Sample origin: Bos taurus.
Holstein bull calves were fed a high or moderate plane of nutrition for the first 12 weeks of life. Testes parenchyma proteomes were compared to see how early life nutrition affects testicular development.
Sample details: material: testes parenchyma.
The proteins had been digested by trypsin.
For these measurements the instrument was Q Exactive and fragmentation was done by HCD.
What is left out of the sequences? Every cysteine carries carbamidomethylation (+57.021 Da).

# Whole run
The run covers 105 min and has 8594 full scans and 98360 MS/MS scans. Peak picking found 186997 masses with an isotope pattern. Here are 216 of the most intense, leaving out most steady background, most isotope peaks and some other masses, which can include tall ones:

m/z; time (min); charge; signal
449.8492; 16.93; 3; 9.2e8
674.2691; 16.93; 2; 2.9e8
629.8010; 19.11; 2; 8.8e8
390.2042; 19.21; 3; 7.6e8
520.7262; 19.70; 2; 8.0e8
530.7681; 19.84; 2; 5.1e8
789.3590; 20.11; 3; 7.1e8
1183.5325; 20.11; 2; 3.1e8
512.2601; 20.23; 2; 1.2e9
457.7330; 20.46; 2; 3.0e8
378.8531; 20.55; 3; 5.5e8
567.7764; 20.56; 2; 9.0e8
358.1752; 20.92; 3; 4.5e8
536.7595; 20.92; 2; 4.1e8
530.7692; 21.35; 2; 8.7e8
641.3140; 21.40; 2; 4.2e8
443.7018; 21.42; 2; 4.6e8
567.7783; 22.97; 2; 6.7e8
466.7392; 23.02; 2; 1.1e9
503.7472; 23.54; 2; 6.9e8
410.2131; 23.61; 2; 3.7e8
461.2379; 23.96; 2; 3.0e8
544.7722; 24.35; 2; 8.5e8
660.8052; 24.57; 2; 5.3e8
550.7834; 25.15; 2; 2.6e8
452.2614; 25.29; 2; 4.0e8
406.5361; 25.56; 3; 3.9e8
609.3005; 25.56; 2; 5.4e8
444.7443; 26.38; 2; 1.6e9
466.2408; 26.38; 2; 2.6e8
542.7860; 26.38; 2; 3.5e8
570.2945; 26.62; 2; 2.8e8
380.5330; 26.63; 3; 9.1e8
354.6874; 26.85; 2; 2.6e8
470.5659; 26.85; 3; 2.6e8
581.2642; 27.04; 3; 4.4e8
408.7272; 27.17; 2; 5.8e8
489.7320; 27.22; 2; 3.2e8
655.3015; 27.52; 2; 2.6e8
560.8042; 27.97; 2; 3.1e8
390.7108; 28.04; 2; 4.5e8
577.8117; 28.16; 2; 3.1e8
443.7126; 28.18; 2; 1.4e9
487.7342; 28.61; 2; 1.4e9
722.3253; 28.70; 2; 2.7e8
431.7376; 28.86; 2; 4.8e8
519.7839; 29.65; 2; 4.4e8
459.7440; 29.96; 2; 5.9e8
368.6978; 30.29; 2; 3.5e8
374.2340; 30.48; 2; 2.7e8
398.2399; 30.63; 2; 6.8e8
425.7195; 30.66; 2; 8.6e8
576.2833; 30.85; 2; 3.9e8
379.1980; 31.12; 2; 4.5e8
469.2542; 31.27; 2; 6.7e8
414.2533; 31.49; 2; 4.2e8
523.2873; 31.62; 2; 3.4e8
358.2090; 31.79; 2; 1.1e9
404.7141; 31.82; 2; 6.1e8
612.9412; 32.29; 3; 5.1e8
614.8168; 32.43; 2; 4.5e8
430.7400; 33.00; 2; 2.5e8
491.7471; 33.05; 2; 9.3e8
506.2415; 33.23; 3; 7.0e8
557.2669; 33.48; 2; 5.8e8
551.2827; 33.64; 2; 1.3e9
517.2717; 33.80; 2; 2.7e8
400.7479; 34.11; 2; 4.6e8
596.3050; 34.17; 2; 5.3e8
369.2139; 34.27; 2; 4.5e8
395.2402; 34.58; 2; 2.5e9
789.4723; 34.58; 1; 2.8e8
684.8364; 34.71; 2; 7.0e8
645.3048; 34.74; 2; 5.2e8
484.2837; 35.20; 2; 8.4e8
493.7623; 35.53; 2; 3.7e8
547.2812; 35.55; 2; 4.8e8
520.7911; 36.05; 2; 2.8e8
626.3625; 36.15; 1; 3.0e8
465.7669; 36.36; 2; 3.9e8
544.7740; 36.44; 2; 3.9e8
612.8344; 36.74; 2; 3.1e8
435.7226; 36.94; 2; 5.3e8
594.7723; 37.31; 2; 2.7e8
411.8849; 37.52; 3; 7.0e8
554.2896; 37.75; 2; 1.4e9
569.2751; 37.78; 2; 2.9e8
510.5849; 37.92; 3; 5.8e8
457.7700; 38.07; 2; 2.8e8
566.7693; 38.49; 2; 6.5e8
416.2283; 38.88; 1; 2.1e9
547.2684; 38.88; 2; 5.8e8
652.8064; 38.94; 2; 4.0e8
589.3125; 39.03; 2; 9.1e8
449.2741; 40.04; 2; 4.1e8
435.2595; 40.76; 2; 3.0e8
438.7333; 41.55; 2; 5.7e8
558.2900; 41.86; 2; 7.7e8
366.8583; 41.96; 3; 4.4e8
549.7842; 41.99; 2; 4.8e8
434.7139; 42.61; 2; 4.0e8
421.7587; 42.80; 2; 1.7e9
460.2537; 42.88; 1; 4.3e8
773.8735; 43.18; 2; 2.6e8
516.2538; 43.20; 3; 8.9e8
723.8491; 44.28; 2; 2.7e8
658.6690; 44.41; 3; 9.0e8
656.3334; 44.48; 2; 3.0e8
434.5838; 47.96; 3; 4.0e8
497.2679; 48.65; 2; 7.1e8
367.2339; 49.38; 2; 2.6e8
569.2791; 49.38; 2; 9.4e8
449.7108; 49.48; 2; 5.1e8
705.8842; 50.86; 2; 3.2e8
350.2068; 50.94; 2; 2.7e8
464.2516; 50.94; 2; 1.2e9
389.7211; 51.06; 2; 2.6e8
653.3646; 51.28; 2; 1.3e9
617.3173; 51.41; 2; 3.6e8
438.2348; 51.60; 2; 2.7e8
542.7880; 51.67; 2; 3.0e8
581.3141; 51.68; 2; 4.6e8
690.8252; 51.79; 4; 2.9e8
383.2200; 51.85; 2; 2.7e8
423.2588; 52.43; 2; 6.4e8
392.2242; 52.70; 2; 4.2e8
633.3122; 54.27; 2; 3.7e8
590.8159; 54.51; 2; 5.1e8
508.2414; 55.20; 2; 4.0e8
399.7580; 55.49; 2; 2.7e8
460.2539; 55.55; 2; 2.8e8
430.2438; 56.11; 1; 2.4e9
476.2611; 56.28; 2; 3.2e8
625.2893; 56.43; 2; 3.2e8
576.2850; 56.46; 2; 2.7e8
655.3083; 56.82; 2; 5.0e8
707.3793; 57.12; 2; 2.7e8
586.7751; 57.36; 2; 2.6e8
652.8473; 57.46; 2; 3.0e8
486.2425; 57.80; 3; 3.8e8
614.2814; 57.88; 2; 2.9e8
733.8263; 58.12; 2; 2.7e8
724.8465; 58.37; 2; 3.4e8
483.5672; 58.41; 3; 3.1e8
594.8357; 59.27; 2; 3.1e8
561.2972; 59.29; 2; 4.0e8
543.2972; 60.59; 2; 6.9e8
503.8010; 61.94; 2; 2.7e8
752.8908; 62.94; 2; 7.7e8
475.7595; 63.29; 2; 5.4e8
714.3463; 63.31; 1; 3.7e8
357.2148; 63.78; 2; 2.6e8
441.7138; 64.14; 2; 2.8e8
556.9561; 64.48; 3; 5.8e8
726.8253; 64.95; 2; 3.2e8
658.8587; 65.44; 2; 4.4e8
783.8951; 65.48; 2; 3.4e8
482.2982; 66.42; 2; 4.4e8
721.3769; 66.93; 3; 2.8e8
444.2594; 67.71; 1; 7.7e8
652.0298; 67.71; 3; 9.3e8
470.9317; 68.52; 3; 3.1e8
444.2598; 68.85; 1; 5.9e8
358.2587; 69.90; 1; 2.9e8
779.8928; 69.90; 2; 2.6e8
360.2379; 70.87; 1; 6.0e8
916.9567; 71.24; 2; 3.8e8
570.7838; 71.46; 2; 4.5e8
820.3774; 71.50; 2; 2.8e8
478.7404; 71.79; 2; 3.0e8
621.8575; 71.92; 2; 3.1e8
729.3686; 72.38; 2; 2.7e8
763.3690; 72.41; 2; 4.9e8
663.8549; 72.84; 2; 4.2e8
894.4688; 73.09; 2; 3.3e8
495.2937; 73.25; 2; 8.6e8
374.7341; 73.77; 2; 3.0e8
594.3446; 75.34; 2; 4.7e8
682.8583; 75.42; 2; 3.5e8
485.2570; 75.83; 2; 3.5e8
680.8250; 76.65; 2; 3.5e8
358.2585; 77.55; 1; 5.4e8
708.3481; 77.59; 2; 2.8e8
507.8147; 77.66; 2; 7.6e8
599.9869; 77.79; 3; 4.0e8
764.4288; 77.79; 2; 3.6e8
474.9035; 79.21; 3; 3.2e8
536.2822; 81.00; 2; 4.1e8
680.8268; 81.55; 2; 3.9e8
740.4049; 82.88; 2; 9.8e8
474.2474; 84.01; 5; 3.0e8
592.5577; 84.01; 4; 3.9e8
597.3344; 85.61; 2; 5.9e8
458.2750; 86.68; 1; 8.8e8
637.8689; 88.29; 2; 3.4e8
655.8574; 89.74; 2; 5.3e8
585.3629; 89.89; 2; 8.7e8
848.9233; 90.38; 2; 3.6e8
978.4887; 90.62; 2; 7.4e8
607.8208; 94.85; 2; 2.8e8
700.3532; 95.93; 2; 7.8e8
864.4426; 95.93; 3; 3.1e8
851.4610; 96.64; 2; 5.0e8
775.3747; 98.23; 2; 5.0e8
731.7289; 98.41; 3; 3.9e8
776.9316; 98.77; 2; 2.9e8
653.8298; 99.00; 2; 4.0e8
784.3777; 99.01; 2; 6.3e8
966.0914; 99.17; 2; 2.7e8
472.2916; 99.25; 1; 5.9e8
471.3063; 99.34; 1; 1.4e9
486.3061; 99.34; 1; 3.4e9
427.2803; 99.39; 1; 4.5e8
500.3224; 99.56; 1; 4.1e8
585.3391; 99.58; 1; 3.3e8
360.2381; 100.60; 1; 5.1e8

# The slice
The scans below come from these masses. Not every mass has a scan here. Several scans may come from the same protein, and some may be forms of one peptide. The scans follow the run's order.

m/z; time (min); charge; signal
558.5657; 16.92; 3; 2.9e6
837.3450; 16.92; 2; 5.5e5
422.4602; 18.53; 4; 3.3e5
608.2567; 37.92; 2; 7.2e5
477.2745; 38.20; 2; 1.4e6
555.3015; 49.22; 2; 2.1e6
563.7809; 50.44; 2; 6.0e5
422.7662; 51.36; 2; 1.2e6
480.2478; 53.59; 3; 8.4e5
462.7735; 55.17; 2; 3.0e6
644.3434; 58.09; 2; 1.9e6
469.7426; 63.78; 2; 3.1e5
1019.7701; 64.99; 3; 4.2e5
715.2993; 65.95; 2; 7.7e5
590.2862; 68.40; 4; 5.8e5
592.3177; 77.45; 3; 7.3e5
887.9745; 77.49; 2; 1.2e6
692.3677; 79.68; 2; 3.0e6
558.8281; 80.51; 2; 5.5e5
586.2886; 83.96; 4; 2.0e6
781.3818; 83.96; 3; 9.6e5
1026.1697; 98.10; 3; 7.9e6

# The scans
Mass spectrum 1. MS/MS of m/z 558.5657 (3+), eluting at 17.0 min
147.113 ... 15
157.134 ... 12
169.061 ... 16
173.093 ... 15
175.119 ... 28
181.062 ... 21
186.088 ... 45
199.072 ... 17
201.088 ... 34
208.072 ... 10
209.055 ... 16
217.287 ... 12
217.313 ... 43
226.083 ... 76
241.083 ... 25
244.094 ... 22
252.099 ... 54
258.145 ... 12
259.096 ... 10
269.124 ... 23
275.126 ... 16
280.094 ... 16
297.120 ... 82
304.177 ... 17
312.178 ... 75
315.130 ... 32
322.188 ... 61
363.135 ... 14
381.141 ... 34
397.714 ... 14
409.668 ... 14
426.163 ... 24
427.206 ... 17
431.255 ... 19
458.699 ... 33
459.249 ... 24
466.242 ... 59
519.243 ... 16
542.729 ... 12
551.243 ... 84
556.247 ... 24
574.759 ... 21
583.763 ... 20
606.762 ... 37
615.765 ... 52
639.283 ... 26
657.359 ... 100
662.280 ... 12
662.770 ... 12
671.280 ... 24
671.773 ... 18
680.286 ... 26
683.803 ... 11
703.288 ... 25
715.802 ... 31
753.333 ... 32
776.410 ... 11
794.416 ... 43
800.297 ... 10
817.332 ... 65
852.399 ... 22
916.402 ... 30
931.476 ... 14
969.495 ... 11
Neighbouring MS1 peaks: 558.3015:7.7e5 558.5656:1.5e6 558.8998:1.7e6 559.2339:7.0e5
Peak identities: 175.119 -> y1+ +R | 312.178 -> y2+ +H | 427.206 -> y3+ +N(+0.98) | 556.247 -> y4+ +E | 703.288 -> y5+ +M(+15.99) | 817.332 -> y6+ +N | 916.402 -> y7+ +V | 458.699 -> y7++ | 551.243 -> y9++ +GQ | 615.765 -> y10++ +E | 680.286 -> y11++ +E | 715.802 -> y12++ +A | 244.094 -> b2+ +EN | 315.130 -> b3+ +A | 639.283 -> y5-CH4SO+ | 753.333 -> y6-CH4SO+ | 800.297 -> y6-NH3+ | 852.399 -> y7-CH4SO+ | 519.243 -> y9-CH4SO++ | 542.729 -> y9-NH3++ | 583.763 -> y10-CH4SO++ | 606.762 -> y10-H2O++ | 671.280 -> y11-H2O++ | 671.773 -> y11-NH3++ | 683.803 -> y12-CH4SO++ | 226.083 -> b2-H2O+ | 297.120 -> b3-H2O+ | 426.163 -> b4-H2O+ | 173.093 -> internal AE-CO | 186.088 -> internal NA | 201.088 -> internal AE | 241.083 -> internal EE-H2O | 259.096 -> internal EE
Sequences that fit: {"ENAEEGQVNM(+15.99)EN(+0.98)HR": 0.99}
Source protein: CD99 molecule (CD99, A0A3Q1NN33)

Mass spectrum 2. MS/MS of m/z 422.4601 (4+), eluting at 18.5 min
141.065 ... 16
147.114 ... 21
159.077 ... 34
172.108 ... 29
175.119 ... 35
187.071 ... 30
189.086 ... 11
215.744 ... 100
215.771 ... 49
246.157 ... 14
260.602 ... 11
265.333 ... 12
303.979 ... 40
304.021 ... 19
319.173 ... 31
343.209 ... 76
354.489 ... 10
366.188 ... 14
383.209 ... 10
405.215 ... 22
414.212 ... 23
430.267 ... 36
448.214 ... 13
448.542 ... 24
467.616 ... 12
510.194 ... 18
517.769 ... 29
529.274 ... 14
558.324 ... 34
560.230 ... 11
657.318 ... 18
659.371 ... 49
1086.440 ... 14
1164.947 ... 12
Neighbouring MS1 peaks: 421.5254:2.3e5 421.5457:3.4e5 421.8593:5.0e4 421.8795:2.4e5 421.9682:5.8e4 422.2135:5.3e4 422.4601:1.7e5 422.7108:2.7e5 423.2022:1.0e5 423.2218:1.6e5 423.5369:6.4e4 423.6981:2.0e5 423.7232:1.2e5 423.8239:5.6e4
Peak identities: 175.119 -> y1+ +R | 246.157 -> y2+ +A | 343.209 -> y3+ +P | 172.108 -> y3++ | 529.274 -> y5+ +GE | 510.194 -> b4+
Sequences that fit: {"DQHEPSKPPAAGEPAR": 0.90}
Source protein: Coiled-coil domain-containing protein 86 (CCDC86, Q2TBX7)

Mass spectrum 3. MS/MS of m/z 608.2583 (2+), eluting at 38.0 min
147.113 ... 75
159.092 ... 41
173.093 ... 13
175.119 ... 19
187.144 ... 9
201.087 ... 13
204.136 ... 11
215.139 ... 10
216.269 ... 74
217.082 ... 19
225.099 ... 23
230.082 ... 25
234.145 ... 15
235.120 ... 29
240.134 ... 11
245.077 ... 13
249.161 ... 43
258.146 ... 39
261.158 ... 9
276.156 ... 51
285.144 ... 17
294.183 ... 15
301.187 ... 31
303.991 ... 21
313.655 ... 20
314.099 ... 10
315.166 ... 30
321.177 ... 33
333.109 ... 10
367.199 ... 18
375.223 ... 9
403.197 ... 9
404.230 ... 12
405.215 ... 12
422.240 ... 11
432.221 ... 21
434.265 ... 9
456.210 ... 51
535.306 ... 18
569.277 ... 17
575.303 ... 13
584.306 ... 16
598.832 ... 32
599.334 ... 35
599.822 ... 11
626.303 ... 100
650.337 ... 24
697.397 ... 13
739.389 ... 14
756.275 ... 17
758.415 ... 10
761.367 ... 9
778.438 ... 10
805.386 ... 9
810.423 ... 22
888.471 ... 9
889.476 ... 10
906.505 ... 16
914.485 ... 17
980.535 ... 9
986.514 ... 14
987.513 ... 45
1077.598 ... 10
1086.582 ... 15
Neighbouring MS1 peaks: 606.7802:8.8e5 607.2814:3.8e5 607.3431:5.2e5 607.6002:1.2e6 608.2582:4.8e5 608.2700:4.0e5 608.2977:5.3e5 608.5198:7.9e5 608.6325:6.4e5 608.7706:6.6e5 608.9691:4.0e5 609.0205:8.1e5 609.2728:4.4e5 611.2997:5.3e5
Peak identities: -
Sequences that fit: no peptide assigned

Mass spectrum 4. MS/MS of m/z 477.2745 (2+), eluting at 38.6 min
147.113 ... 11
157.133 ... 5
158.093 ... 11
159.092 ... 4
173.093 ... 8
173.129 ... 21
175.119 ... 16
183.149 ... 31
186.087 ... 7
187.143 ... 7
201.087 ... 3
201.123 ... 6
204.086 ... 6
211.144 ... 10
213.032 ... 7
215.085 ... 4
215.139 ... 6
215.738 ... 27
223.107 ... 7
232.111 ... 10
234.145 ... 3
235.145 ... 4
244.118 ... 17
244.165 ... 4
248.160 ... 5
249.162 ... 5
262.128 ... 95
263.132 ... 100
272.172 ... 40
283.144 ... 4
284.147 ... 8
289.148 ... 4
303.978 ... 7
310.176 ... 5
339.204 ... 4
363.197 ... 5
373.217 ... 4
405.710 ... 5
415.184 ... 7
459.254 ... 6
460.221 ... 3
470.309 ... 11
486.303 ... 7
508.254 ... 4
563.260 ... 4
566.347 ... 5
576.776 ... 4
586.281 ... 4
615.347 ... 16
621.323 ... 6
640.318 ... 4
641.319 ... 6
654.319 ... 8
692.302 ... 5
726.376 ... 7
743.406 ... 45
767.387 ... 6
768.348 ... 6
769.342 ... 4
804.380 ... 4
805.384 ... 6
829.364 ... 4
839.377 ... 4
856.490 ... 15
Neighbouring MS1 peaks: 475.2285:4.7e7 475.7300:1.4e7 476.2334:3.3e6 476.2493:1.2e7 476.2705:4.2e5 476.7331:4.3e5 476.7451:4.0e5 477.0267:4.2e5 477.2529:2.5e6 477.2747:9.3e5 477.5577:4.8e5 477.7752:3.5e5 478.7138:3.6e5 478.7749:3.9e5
Peak identities: 175.119 -> y1+ +R | 272.172 -> y2+ +P | 373.217 -> y3+ +T | 486.303 -> y4+ +L | 615.347 -> y5+ +E | 743.406 -> y6+ +Q | 856.490 -> y7+ +L | 211.144 -> b2+ +PL | 339.204 -> b3+ +Q | 158.093 -> y1-NH3+ | 235.145 -> y4-NH3++ | 726.376 -> y6-NH3+ | 363.197 -> y6-H2O++ | 183.149 -> a2+
Sequences that fit: {"PLQELTPR": 0.99}
Source protein: Coiled-coil domain-containing protein 86 (CCDC86, Q2TBX7)

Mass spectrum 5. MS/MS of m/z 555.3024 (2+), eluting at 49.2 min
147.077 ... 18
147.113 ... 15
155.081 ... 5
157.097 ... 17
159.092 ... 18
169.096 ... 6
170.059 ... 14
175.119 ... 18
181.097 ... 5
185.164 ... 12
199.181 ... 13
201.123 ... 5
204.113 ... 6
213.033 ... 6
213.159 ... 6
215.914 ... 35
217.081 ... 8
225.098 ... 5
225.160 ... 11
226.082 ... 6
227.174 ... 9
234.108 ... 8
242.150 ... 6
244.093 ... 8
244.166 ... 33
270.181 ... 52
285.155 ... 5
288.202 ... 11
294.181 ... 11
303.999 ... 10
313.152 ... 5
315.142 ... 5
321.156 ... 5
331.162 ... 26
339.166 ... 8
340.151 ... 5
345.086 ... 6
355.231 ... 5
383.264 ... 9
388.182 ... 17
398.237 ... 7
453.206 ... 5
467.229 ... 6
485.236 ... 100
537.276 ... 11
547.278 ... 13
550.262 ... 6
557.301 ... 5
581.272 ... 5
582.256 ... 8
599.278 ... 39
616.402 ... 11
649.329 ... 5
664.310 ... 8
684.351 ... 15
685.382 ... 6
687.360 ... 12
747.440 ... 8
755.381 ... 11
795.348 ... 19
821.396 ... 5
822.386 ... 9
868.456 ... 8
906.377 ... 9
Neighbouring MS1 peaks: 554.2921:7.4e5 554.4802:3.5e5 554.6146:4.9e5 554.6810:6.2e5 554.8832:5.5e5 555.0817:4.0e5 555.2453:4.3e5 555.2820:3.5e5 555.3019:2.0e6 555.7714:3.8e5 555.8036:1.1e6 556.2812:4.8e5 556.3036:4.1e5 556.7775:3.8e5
Peak identities: 147.077 -> y1+ +Q | 234.108 -> y2+ +S | 331.162 -> y3+ +P | 388.182 -> y4+ +G | 485.236 -> y5+ +P | 599.278 -> y6+ +N | 157.097 -> b2+ +GV | 270.181 -> b3+ +L | 383.264 -> b4+ +L | 217.081 -> y2-NH3+ | 313.152 -> y3-H2O+ | 467.229 -> y5-H2O+ | 581.272 -> y6-H2O+ | 582.256 -> y6-NH3+ | 339.166 -> internal PGPS | 355.231 -> internal LLQ
Sequences that fit: {"GVLLQNPGPSQ": 0.99}
Source protein: Large ribosomal subunit protein mL52 (MRPL52, P0C2B7)

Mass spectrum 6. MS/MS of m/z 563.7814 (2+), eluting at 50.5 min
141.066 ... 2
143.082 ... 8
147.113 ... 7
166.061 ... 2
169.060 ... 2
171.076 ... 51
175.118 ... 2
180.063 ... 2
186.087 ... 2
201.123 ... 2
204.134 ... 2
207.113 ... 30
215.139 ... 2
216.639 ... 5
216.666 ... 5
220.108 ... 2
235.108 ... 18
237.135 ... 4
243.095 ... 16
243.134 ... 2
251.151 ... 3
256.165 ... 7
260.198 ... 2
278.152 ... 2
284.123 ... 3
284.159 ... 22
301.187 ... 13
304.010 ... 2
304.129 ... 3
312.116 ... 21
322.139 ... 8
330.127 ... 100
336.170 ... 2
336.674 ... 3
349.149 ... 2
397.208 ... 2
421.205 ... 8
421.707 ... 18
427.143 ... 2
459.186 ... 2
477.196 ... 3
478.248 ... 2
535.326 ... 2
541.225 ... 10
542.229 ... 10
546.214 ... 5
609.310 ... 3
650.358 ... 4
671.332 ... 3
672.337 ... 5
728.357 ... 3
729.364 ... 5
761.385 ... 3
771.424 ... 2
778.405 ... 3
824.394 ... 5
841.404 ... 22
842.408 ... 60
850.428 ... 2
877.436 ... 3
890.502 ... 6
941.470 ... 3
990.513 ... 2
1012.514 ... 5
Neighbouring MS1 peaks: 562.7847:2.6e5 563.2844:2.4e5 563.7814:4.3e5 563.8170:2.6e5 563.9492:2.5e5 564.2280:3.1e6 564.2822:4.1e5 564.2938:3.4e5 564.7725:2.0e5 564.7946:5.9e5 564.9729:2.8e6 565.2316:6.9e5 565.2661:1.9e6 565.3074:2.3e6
Peak identities: 147.113 -> y1+ +K | 260.198 -> y2+ +L | 535.326 -> y4+ +FQ | 650.358 -> y5+ +D | 778.405 -> y6+ +Q | 941.470 -> y7+ +Y | 186.087 -> b2+ +AN | 349.149 -> b3+ +Y | 761.385 -> y6-NH3+ | 169.060 -> b2-NH3+
Sequences that fit: {"ANYQDFQLK": 0.90}
Source protein: Xaa-Pro aminopeptidase 1 (XPNPEP1, A0A452DKI9)

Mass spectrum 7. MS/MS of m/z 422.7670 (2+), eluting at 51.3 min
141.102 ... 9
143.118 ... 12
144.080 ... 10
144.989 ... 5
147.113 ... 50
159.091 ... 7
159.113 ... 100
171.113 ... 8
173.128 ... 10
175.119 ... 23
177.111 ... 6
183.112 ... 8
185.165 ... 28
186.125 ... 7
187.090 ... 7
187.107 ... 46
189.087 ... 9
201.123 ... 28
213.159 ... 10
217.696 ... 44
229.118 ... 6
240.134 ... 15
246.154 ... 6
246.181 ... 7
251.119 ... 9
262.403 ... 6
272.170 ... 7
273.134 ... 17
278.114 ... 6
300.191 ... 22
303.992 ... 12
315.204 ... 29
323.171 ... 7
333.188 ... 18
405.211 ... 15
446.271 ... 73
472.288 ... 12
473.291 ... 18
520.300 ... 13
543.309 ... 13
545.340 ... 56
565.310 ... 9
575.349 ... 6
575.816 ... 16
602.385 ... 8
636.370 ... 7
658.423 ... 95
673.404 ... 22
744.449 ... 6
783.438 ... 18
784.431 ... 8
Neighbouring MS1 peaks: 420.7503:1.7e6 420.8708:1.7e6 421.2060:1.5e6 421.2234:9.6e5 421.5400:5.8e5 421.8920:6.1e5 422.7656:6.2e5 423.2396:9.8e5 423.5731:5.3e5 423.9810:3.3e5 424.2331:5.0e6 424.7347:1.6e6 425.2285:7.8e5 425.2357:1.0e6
Peak identities: 175.119 -> y1+ +R | 246.154 -> y2+ +A | 333.188 -> y3+ +S | 446.271 -> y4+ +L | 545.340 -> y5+ +V | 658.423 -> y6+ +L | 187.107 -> b2+ +SV | 300.191 -> b3+ +L | 159.113 -> a2+ | 173.128 -> internal LS-CO | 183.112 -> internal LS-H2O | 185.165 -> internal VL-CO | 201.123 -> internal LS | 213.159 -> internal VL
Sequences that fit: {"SVLVLSAR": 0.99}
Source protein: Sepiapterin reductase (SPR, Q17QK8)

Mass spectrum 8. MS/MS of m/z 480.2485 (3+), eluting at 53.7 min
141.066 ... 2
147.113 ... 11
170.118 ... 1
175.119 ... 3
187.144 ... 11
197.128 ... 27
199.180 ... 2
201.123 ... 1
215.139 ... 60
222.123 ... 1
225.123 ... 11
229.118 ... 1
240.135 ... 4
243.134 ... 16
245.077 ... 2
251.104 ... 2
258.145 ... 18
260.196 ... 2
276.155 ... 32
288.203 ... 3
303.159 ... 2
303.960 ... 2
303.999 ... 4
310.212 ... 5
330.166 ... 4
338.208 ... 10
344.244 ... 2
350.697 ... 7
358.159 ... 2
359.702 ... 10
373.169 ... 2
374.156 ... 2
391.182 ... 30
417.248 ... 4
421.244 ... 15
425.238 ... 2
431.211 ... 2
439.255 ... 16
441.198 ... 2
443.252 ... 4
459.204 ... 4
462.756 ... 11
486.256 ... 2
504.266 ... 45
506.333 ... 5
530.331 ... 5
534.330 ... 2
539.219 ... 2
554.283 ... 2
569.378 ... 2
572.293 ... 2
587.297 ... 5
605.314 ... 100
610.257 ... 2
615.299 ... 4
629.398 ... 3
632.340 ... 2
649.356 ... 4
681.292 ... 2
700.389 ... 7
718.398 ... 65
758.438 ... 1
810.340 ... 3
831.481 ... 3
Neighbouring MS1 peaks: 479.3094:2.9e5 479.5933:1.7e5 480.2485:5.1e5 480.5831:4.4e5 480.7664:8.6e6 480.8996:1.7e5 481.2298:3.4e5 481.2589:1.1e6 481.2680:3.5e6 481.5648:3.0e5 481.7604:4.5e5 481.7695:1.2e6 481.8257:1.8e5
Peak identities: 175.119 -> y1+ +R | 417.248 -> y3+ +LE | 530.331 -> y4+ +L | 629.398 -> y5+ +V | 758.438 -> y6+ +E | 539.219 -> b5+ | 610.257 -> b6+ +A | 681.292 -> b7+ +A | 810.340 -> b8+ +E
Sequences that fit: {"NHTDAAAEVLLER": 0.75}
Source protein: 3-hydroxyisobutyryl-CoA hydrolase, mitochondrial (HIBCH, Q2HJ73), if the peptide is right

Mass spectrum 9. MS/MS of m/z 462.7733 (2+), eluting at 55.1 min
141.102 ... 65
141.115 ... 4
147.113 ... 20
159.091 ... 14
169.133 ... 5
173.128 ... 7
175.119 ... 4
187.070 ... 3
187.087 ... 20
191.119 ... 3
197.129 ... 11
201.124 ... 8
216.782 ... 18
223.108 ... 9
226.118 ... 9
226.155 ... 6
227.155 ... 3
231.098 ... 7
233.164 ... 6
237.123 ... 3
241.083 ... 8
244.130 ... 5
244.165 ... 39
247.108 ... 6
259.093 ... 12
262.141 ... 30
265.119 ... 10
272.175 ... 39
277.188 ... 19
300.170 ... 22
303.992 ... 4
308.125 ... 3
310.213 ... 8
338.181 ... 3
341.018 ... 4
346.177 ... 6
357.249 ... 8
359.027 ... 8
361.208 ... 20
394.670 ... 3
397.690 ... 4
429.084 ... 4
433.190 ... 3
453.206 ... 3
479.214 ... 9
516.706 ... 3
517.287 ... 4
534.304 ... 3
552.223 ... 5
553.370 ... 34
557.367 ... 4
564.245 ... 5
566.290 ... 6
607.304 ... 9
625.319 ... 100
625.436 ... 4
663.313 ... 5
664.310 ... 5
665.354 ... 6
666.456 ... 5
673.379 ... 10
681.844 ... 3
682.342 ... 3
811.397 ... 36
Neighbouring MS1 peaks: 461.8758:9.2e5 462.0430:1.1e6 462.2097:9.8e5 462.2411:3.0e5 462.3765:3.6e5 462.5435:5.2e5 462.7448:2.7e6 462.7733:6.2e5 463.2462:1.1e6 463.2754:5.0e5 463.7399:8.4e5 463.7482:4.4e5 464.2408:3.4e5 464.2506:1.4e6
Peak identities: 147.113 -> y1+ +K | 244.165 -> y2+ +P | 357.249 -> y3+ +I | 553.370 -> y5+ +PV | 277.188 -> y5++ | 666.456 -> y6+ +I | 259.093 -> b2+ +EE | 226.155 -> y2-H2O+ | 241.083 -> b2-H2O+ | 231.098 -> a2+ | 310.213 -> internal IPV
Sequences that fit: {"EEIPVIPK": 0.99}
Source protein: Coiled-coil domain-containing protein 86 (CCDC86, Q2TBX7)

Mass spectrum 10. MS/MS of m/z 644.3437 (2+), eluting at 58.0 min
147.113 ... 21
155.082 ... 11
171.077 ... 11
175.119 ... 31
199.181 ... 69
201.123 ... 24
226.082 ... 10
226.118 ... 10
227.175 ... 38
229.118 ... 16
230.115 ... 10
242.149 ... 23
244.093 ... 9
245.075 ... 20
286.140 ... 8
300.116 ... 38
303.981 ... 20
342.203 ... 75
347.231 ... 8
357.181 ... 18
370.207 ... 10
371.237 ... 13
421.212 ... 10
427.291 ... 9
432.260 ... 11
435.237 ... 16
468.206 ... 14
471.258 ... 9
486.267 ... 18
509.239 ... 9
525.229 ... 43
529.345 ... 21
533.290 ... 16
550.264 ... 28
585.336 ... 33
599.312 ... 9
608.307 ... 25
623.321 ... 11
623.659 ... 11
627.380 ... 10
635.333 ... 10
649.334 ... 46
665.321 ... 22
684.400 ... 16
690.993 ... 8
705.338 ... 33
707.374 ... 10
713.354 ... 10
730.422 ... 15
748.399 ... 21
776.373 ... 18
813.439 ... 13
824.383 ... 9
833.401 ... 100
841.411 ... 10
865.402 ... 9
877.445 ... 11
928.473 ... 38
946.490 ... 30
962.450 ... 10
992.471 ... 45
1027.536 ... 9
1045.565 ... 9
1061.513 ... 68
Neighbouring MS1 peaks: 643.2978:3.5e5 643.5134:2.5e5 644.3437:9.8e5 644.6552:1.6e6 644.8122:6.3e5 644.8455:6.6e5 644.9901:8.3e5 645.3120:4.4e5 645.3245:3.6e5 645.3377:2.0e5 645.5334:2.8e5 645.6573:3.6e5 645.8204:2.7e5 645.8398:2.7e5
Peak identities: 147.113 -> y1+ +K | 347.231 -> y3+ +VT | 533.290 -> y5+ +GE | 705.338 -> y7+ +GD | 776.373 -> y8+ +A | 833.401 -> y9+ +G | 946.490 -> y10+ +L | 1061.513 -> y11+ +D | 227.175 -> b2+ +LL | 342.203 -> b3+ +D | 928.473 -> y10-H2O+ | 199.181 -> a2+ | 635.333 -> p-H2O++ | 242.149 -> internal LGA | 244.093 -> internal AGD | 286.140 -> internal DLG
Sequences that fit: {"LLDLGAGDGEVTK": 0.99}
Source protein: Protein-L-histidine N-pros-methyltransferase (METTL9, Q0VCJ8)

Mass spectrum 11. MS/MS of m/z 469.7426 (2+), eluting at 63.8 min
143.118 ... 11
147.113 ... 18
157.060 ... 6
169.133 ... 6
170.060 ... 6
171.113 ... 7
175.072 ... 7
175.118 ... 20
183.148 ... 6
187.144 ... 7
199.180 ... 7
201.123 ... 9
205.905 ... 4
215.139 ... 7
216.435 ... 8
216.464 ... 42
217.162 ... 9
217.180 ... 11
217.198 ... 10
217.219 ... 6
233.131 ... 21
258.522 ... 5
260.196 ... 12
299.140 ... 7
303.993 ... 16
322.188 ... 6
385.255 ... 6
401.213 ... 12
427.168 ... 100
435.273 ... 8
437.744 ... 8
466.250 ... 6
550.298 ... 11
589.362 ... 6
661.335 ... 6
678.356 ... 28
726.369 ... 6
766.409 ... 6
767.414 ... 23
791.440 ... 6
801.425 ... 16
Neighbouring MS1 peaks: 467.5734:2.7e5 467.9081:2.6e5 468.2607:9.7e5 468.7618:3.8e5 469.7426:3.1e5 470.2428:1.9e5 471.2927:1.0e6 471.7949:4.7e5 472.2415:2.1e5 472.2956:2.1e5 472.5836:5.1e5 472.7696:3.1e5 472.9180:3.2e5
Peak identities: 175.118 -> y1+ +R | 322.188 -> y2+ +F | 435.273 -> y3+ +L | 550.298 -> y4+ +D | 678.356 -> y5+ +Q | 791.440 -> y6+ +L | 661.335 -> y5-NH3+ | 233.131 -> a2+ | 437.744 -> p-CH4SO++
Sequences that fit: {"M(+15.99)LQDLFR": 0.99}
Source protein: 3-hydroxyisobutyryl-CoA hydrolase, mitochondrial (HIBCH, Q2HJ73)

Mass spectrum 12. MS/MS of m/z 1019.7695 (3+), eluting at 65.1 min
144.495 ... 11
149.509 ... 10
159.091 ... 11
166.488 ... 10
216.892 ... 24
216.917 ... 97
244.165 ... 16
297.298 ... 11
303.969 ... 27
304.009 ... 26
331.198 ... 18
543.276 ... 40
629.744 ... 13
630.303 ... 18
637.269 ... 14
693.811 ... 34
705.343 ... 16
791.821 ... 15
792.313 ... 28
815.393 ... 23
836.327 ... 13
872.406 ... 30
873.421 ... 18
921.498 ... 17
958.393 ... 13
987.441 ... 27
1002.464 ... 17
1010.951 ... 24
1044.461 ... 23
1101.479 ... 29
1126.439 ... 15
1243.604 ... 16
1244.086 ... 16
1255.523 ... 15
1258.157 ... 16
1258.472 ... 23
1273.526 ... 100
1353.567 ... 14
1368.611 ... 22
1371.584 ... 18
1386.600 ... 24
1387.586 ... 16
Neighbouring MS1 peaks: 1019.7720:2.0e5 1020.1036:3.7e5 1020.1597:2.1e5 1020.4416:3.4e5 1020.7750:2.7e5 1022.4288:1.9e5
Peak identities: 244.165 -> y2+ +PK | 331.198 -> y3+ +S | 543.276 -> y5+ +PD | 630.303 -> y6+ +S | 815.393 -> y9+ +GGA | 872.406 -> y10+ +G | 987.441 -> y11+ +N(+0.98) | 1044.461 -> y12+ +G | 1101.479 -> y13+ +G | 1273.526 -> y15+ +DG | 637.269 -> y15++ | 1386.600 -> y16+ +L | 693.811 -> y16++ | 1371.584 -> b12+ | 1255.523 -> y15-H2O+ | 1368.611 -> y16-H2O+ | 1126.439 -> b10-NH3+ | 1353.567 -> b12-H2O+ | 159.091 -> Imm-W
Sequences that fit: {"QPGTSENENWDLNDALDGGGN(+0.98)GGGASPDSPK": 0.90}
Source protein: CD99 molecule (CD99, A0A3Q1NN33)

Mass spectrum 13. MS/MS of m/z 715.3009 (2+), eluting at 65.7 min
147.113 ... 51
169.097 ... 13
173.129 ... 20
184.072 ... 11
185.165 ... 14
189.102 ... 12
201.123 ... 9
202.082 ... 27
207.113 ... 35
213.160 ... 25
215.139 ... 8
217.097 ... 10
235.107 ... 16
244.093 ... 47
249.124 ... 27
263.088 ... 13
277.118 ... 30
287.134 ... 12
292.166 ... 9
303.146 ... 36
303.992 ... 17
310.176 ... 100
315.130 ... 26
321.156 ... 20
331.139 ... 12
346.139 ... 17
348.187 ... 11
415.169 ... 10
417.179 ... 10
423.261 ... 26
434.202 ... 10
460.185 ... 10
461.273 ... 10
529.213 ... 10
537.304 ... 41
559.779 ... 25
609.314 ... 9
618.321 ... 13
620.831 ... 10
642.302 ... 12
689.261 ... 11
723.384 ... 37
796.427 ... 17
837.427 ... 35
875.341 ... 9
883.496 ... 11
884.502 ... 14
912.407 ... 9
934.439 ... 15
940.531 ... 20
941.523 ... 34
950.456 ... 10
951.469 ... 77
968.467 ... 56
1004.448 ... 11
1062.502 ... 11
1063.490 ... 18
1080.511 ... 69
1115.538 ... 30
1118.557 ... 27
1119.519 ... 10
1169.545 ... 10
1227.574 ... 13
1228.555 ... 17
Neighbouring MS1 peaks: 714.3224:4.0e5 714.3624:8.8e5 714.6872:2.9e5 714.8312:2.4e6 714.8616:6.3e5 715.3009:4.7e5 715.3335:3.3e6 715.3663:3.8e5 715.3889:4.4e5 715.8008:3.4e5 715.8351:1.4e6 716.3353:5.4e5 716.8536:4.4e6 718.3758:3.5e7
Peak identities: 263.088 -> y2+ +DE | 277.118 -> b2+ +FE | 1004.448 -> b9+ | 346.139 -> b3-H2O+ | 249.124 -> a2+
Sequences that fit: {"FESGAHIDFYDE": 0.90}
Source protein: Sepiapterin reductase (SPR, Q17QK8)
Another precursor seems to contribute: GGSFENNWNIYK/2 at m/z 714.83, with 147.113 -> y1+ | 202.082 -> b3+ | 310.176 -> y2+ | 423.261 -> y3+ | 537.304 -> y4+ | 723.384 -> y5+ | 837.427 -> y6+ | 951.469 -> y7+ | 1080.511 -> y8+ | 1227.574 -> y9+

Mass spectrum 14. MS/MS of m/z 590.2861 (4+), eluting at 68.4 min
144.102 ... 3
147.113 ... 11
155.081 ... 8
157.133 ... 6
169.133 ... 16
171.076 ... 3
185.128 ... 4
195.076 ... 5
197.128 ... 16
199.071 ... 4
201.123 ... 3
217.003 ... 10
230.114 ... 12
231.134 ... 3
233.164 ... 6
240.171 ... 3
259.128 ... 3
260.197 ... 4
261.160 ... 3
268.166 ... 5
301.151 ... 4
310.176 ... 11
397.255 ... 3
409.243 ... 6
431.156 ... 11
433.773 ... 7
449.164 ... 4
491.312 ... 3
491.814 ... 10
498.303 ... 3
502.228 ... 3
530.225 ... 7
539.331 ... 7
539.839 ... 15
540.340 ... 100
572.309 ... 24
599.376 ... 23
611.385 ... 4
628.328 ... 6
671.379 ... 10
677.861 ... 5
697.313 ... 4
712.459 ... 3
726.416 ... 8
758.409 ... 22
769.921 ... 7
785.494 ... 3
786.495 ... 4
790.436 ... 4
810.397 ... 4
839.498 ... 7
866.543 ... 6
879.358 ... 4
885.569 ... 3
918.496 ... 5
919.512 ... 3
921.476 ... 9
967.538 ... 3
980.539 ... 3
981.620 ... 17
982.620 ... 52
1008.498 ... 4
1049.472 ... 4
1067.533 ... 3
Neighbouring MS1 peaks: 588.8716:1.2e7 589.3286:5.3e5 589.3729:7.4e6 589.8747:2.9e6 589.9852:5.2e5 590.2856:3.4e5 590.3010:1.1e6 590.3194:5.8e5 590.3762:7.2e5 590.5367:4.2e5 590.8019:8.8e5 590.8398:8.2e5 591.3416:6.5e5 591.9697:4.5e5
Peak identities: 147.113 -> y1+ +K | 879.358 -> y7+ | 1049.472 -> y9+ +GI | 185.128 -> b2+ +AL | 259.128 -> y2-NH3+ | 157.133 -> a2+
Sequences that fit: {"ALCNHEVTVTAIGIGDM(+15.99)FHEK": 0.60}
Source protein: Collagen alpha-2(VI) chain (COL6A2, A0AAA9TXG2), if the peptide is right
Another precursor seems to contribute: TQAIVCQQLDLTHLK/3 at m/z 589.99, with 230.114 -> b2+ | 260.197 -> y2+ | 301.151 -> b3+ | 397.255 -> y3+ | 498.303 -> y4+ | 611.385 -> y5+ | 726.416 -> y6+ | 839.498 -> y7+

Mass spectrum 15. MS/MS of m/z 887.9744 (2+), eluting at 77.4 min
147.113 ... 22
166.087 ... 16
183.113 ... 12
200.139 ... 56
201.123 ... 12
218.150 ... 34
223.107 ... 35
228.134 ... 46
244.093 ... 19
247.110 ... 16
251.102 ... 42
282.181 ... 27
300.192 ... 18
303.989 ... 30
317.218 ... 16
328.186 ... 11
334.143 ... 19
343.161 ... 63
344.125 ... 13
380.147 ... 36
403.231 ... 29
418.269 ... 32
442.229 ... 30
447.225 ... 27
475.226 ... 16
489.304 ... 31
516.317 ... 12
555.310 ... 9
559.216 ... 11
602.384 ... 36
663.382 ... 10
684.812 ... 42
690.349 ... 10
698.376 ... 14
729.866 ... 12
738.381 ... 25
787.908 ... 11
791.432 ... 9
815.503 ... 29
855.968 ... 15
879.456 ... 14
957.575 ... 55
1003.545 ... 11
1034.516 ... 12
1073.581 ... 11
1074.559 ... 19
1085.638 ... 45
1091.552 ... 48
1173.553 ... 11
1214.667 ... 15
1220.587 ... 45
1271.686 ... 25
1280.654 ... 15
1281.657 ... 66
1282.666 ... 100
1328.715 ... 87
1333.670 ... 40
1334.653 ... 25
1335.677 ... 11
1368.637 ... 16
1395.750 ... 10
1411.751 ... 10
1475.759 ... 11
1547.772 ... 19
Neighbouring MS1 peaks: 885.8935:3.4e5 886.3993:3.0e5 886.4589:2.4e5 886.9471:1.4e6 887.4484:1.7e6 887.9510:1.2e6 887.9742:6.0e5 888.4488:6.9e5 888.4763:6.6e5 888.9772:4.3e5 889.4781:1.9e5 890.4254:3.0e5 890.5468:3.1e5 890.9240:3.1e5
Peak identities: 147.113 -> y1+ +K | 218.150 -> y2+ +A | 317.218 -> y3+ +V | 418.269 -> y4+ +T | 489.304 -> y5+ +A | 602.384 -> y6+ +L | 815.503 -> y8+ +NV | 957.575 -> y10+ +AA | 1085.638 -> y11+ +Q | 1214.667 -> y12+ +E | 1271.686 -> y13+ +G | 1328.715 -> y14+ +G | 1475.759 -> y15+ +M(+15.99) | 738.381 -> y15++ | 787.908 -> y16++ +V | 201.123 -> b2+ +IS | 300.192 -> b3+ +V | 447.225 -> b4+ +M(+15.99) | 1173.553 -> b12+ | 200.139 -> y2-H2O+ | 1411.751 -> y15-CH4SO+ | 729.866 -> y15-NH3++ | 183.113 -> b2-H2O+ | 282.181 -> b3-H2O+ | 855.968 -> p-CH4SO++ | 879.456 -> p-NH3++ | 244.093 -> internal GGE | 334.143 -> internal SVM(+15.99)
Sequences that fit: {"ISVM(+15.99)GGEQAANVLATVAK": 0.99}
Source protein: Methylcrotonoyl-CoA carboxylase beta chain, mitochondrial (MCCC2, E1BPP6)

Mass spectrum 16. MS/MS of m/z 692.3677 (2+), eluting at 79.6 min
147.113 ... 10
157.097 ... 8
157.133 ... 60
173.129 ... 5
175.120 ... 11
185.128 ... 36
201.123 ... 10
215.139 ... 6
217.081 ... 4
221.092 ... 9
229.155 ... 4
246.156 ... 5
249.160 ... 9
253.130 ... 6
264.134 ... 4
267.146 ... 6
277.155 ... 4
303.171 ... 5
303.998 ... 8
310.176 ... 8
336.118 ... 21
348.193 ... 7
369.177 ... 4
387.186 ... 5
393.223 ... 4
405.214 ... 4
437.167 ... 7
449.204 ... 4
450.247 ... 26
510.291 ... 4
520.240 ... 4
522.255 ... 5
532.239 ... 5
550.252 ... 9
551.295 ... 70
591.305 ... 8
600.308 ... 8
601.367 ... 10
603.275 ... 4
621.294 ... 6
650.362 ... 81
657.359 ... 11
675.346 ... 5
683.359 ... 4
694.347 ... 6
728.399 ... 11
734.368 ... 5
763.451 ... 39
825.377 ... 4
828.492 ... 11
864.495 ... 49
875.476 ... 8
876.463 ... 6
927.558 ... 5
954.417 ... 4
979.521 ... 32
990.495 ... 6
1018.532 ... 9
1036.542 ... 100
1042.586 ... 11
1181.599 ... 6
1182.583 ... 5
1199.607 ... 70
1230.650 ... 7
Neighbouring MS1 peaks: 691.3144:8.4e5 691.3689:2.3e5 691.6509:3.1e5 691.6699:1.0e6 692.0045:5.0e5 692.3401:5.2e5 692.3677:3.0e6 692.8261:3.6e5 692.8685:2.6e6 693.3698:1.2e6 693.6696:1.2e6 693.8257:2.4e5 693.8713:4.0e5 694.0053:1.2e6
Peak identities: 175.120 -> y1+ +R | 246.156 -> y2+ +A | 393.223 -> y3+ +F | 450.247 -> y4+ +G | 551.295 -> y5+ +T | 650.362 -> y6+ +V | 763.451 -> y7+ +L | 864.495 -> y8+ +T | 979.521 -> y9+ +D | 1036.542 -> y10+ +G | 1199.607 -> y11+ +Y | 600.308 -> y11++ | 185.128 -> b2+ +AL | 348.193 -> b3+ +Y | 405.214 -> b4+ +G | 520.240 -> b5+ +D | 621.294 -> b6+ +T | 734.368 -> b7+ +L | 1018.532 -> y10-H2O+ | 1181.599 -> y11-H2O+ | 1182.583 -> y11-NH3+ | 591.305 -> y11-H2O++ | 603.275 -> b6-H2O+ | 157.133 -> a2+ | 683.359 -> p-H2O++ | 173.129 -> internal VT-CO | 201.123 -> internal VT | 215.139 -> internal TL | 217.081 -> internal DT | 221.092 -> internal YG | 249.160 -> internal LY-CO | 277.155 -> internal LY | 336.118 -> internal YGD | 387.186 -> internal GDTL | 437.167 -> internal YGDT | 449.204 -> internal LYGD
Sequences that fit: {"ALYGDTLVTGFAR": 0.99}
Source protein: Methylcrotonoyl-CoA carboxylase beta chain, mitochondrial (MCCC2, E1BPP6)
Another precursor seems to contribute: GPGMDVNLGGLNLK/2 at m/z 692.87, with 147.113 -> y1+ | 601.367 -> y6+ | 828.492 -> y8+ | 927.558 -> y9+ | 1042.586 -> y10+ | 1230.650 -> y12+

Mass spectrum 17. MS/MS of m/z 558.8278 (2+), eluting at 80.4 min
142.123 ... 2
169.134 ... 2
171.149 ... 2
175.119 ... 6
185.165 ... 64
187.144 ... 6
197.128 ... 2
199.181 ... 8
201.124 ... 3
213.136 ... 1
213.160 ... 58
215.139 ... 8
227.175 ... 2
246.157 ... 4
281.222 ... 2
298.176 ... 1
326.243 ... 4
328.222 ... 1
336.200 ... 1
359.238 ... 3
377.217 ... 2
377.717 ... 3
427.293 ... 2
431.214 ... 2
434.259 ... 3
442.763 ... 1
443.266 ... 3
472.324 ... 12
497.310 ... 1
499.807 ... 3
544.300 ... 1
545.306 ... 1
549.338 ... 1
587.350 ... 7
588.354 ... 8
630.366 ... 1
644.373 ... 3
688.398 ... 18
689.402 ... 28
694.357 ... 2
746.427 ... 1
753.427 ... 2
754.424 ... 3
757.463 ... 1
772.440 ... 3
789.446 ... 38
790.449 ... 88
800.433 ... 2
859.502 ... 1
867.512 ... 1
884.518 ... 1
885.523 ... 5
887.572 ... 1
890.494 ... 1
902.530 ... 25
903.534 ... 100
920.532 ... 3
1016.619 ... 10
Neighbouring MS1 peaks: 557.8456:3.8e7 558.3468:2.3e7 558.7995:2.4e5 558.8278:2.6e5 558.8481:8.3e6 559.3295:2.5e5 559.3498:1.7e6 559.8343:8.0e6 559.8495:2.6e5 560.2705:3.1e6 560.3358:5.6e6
Peak identities: 175.119 -> y1+ +R | 587.350 -> y4+ +QQR | 688.398 -> y5+ +T | 789.446 -> y6+ +T | 902.530 -> y7+ +L | 215.139 -> b2+ +TI | 328.222 -> b3+ +L | 884.518 -> y7-H2O+ | 442.763 -> y7-H2O++ | 197.128 -> b2-H2O+ | 187.144 -> a2+
Sequences that fit: {"TILTTQQRR": 0.95}
Source protein: LIM homeobox transcription factor 1-beta (LMX1B, A0A3Q1M5F8)

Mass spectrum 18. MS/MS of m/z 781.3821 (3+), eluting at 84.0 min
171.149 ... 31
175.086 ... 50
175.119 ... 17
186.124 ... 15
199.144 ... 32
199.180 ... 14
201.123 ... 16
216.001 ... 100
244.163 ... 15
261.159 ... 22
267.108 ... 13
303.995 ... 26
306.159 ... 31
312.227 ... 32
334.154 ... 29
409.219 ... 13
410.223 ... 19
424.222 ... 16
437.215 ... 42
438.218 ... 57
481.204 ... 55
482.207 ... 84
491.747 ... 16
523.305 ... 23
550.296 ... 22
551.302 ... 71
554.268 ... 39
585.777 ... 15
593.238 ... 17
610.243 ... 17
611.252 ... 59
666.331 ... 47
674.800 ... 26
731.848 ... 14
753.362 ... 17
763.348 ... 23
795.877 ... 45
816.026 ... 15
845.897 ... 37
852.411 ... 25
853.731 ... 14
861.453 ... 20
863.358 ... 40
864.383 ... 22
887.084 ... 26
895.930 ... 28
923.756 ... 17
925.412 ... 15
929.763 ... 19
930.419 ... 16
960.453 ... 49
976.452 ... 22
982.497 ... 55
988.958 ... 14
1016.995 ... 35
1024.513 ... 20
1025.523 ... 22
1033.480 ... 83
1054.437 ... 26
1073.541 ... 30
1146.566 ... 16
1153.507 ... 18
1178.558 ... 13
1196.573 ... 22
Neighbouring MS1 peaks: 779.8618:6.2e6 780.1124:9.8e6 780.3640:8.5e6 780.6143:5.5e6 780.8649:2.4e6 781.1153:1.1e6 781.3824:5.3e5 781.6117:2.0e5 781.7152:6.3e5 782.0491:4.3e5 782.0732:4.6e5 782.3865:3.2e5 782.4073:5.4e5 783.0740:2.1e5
Peak identities: 863.358 -> y7+ | 976.452 -> y8+ +I | 1033.480 -> y9+ +G | 1146.566 -> y10+ +I | 925.412 -> b8+ | 1196.573 -> b11+ +VTA | 554.268 -> b10-H2O++ | 1178.558 -> b11-H2O+
Sequences that fit: {"ALCNHEVTVTAIGIGDMFHEK": 0.90}
Source protein: Collagen alpha-2(VI) chain (COL6A2, A0AAA9TXG2)

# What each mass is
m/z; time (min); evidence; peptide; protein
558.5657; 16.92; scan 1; ENAEEGQVNM(+15.99)EN(+0.98)HR; CD99
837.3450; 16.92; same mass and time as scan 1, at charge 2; ENAEEGQVNM(+15.99)EN(+0.98)HR; CD99
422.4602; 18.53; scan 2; DQHEPSKPPAAGEPAR; CCDC86
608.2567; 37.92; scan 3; unlabelled; -
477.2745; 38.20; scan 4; PLQELTPR; CCDC86
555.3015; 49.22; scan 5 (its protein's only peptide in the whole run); GVLLQNPGPSQ; MRPL52 (rests on one peptide)
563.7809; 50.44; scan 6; ANYQDFQLK; XPNPEP1
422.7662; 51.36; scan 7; SVLVLSAR; SPR
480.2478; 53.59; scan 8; NHTDAAAEVLLER (uncertain); HIBCH, if the peptide is right
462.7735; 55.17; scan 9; EEIPVIPK; CCDC86
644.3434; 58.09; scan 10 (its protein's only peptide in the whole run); LLDLGAGDGEVTK; METTL9 (rests on one peptide)
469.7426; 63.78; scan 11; M(+15.99)LQDLFR; HIBCH
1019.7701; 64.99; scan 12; QPGTSENENWDLNDALDGGGN(+0.98)GGGASPDSPK; CD99
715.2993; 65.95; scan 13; FESGAHIDFYDE; SPR
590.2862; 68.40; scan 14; ALCNHEVTVTAIGIGDM(+15.99)FHEK (uncertain); COL6A2, if the peptide is right
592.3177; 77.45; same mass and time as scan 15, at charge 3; ISVM(+15.99)GGEQAANVLATVAK; MCCC2
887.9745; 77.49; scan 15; ISVM(+15.99)GGEQAANVLATVAK; MCCC2
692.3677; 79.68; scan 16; ALYGDTLVTGFAR; MCCC2
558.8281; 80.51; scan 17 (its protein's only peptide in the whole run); TILTTQQRR; LMX1B (rests on one peptide)
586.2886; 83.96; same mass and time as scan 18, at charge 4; ALCNHEVTVTAIGIGDMFHEK; COL6A2
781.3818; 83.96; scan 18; ALCNHEVTVTAIGIGDMFHEK; COL6A2
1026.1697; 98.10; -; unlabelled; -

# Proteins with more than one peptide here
- Scans 1 and 12: 2 peptides of CD99 molecule (CD99, A0A3Q1NN33). These scans cover residues 79-109 and 159-172 of its 186 residues.
- Scans 2, 4 and 9: 3 peptides of Coiled-coil domain-containing protein 86 (CCDC86, Q2TBX7). These scans cover residues 172-179, 186-201 and 224-231 of its 354 residues.
- Scans 7 and 13: 2 peptides of Sepiapterin reductase (SPR, Q17QK8). These scans cover residues 41-48 and 256-267 of its 267 residues.
- Scans 15 and 16: 2 peptides of Methylcrotonoyl-CoA carboxylase beta chain, mitochondrial (MCCC2, E1BPP6). These scans cover residues 359-371 and 480-497 of its 573 residues.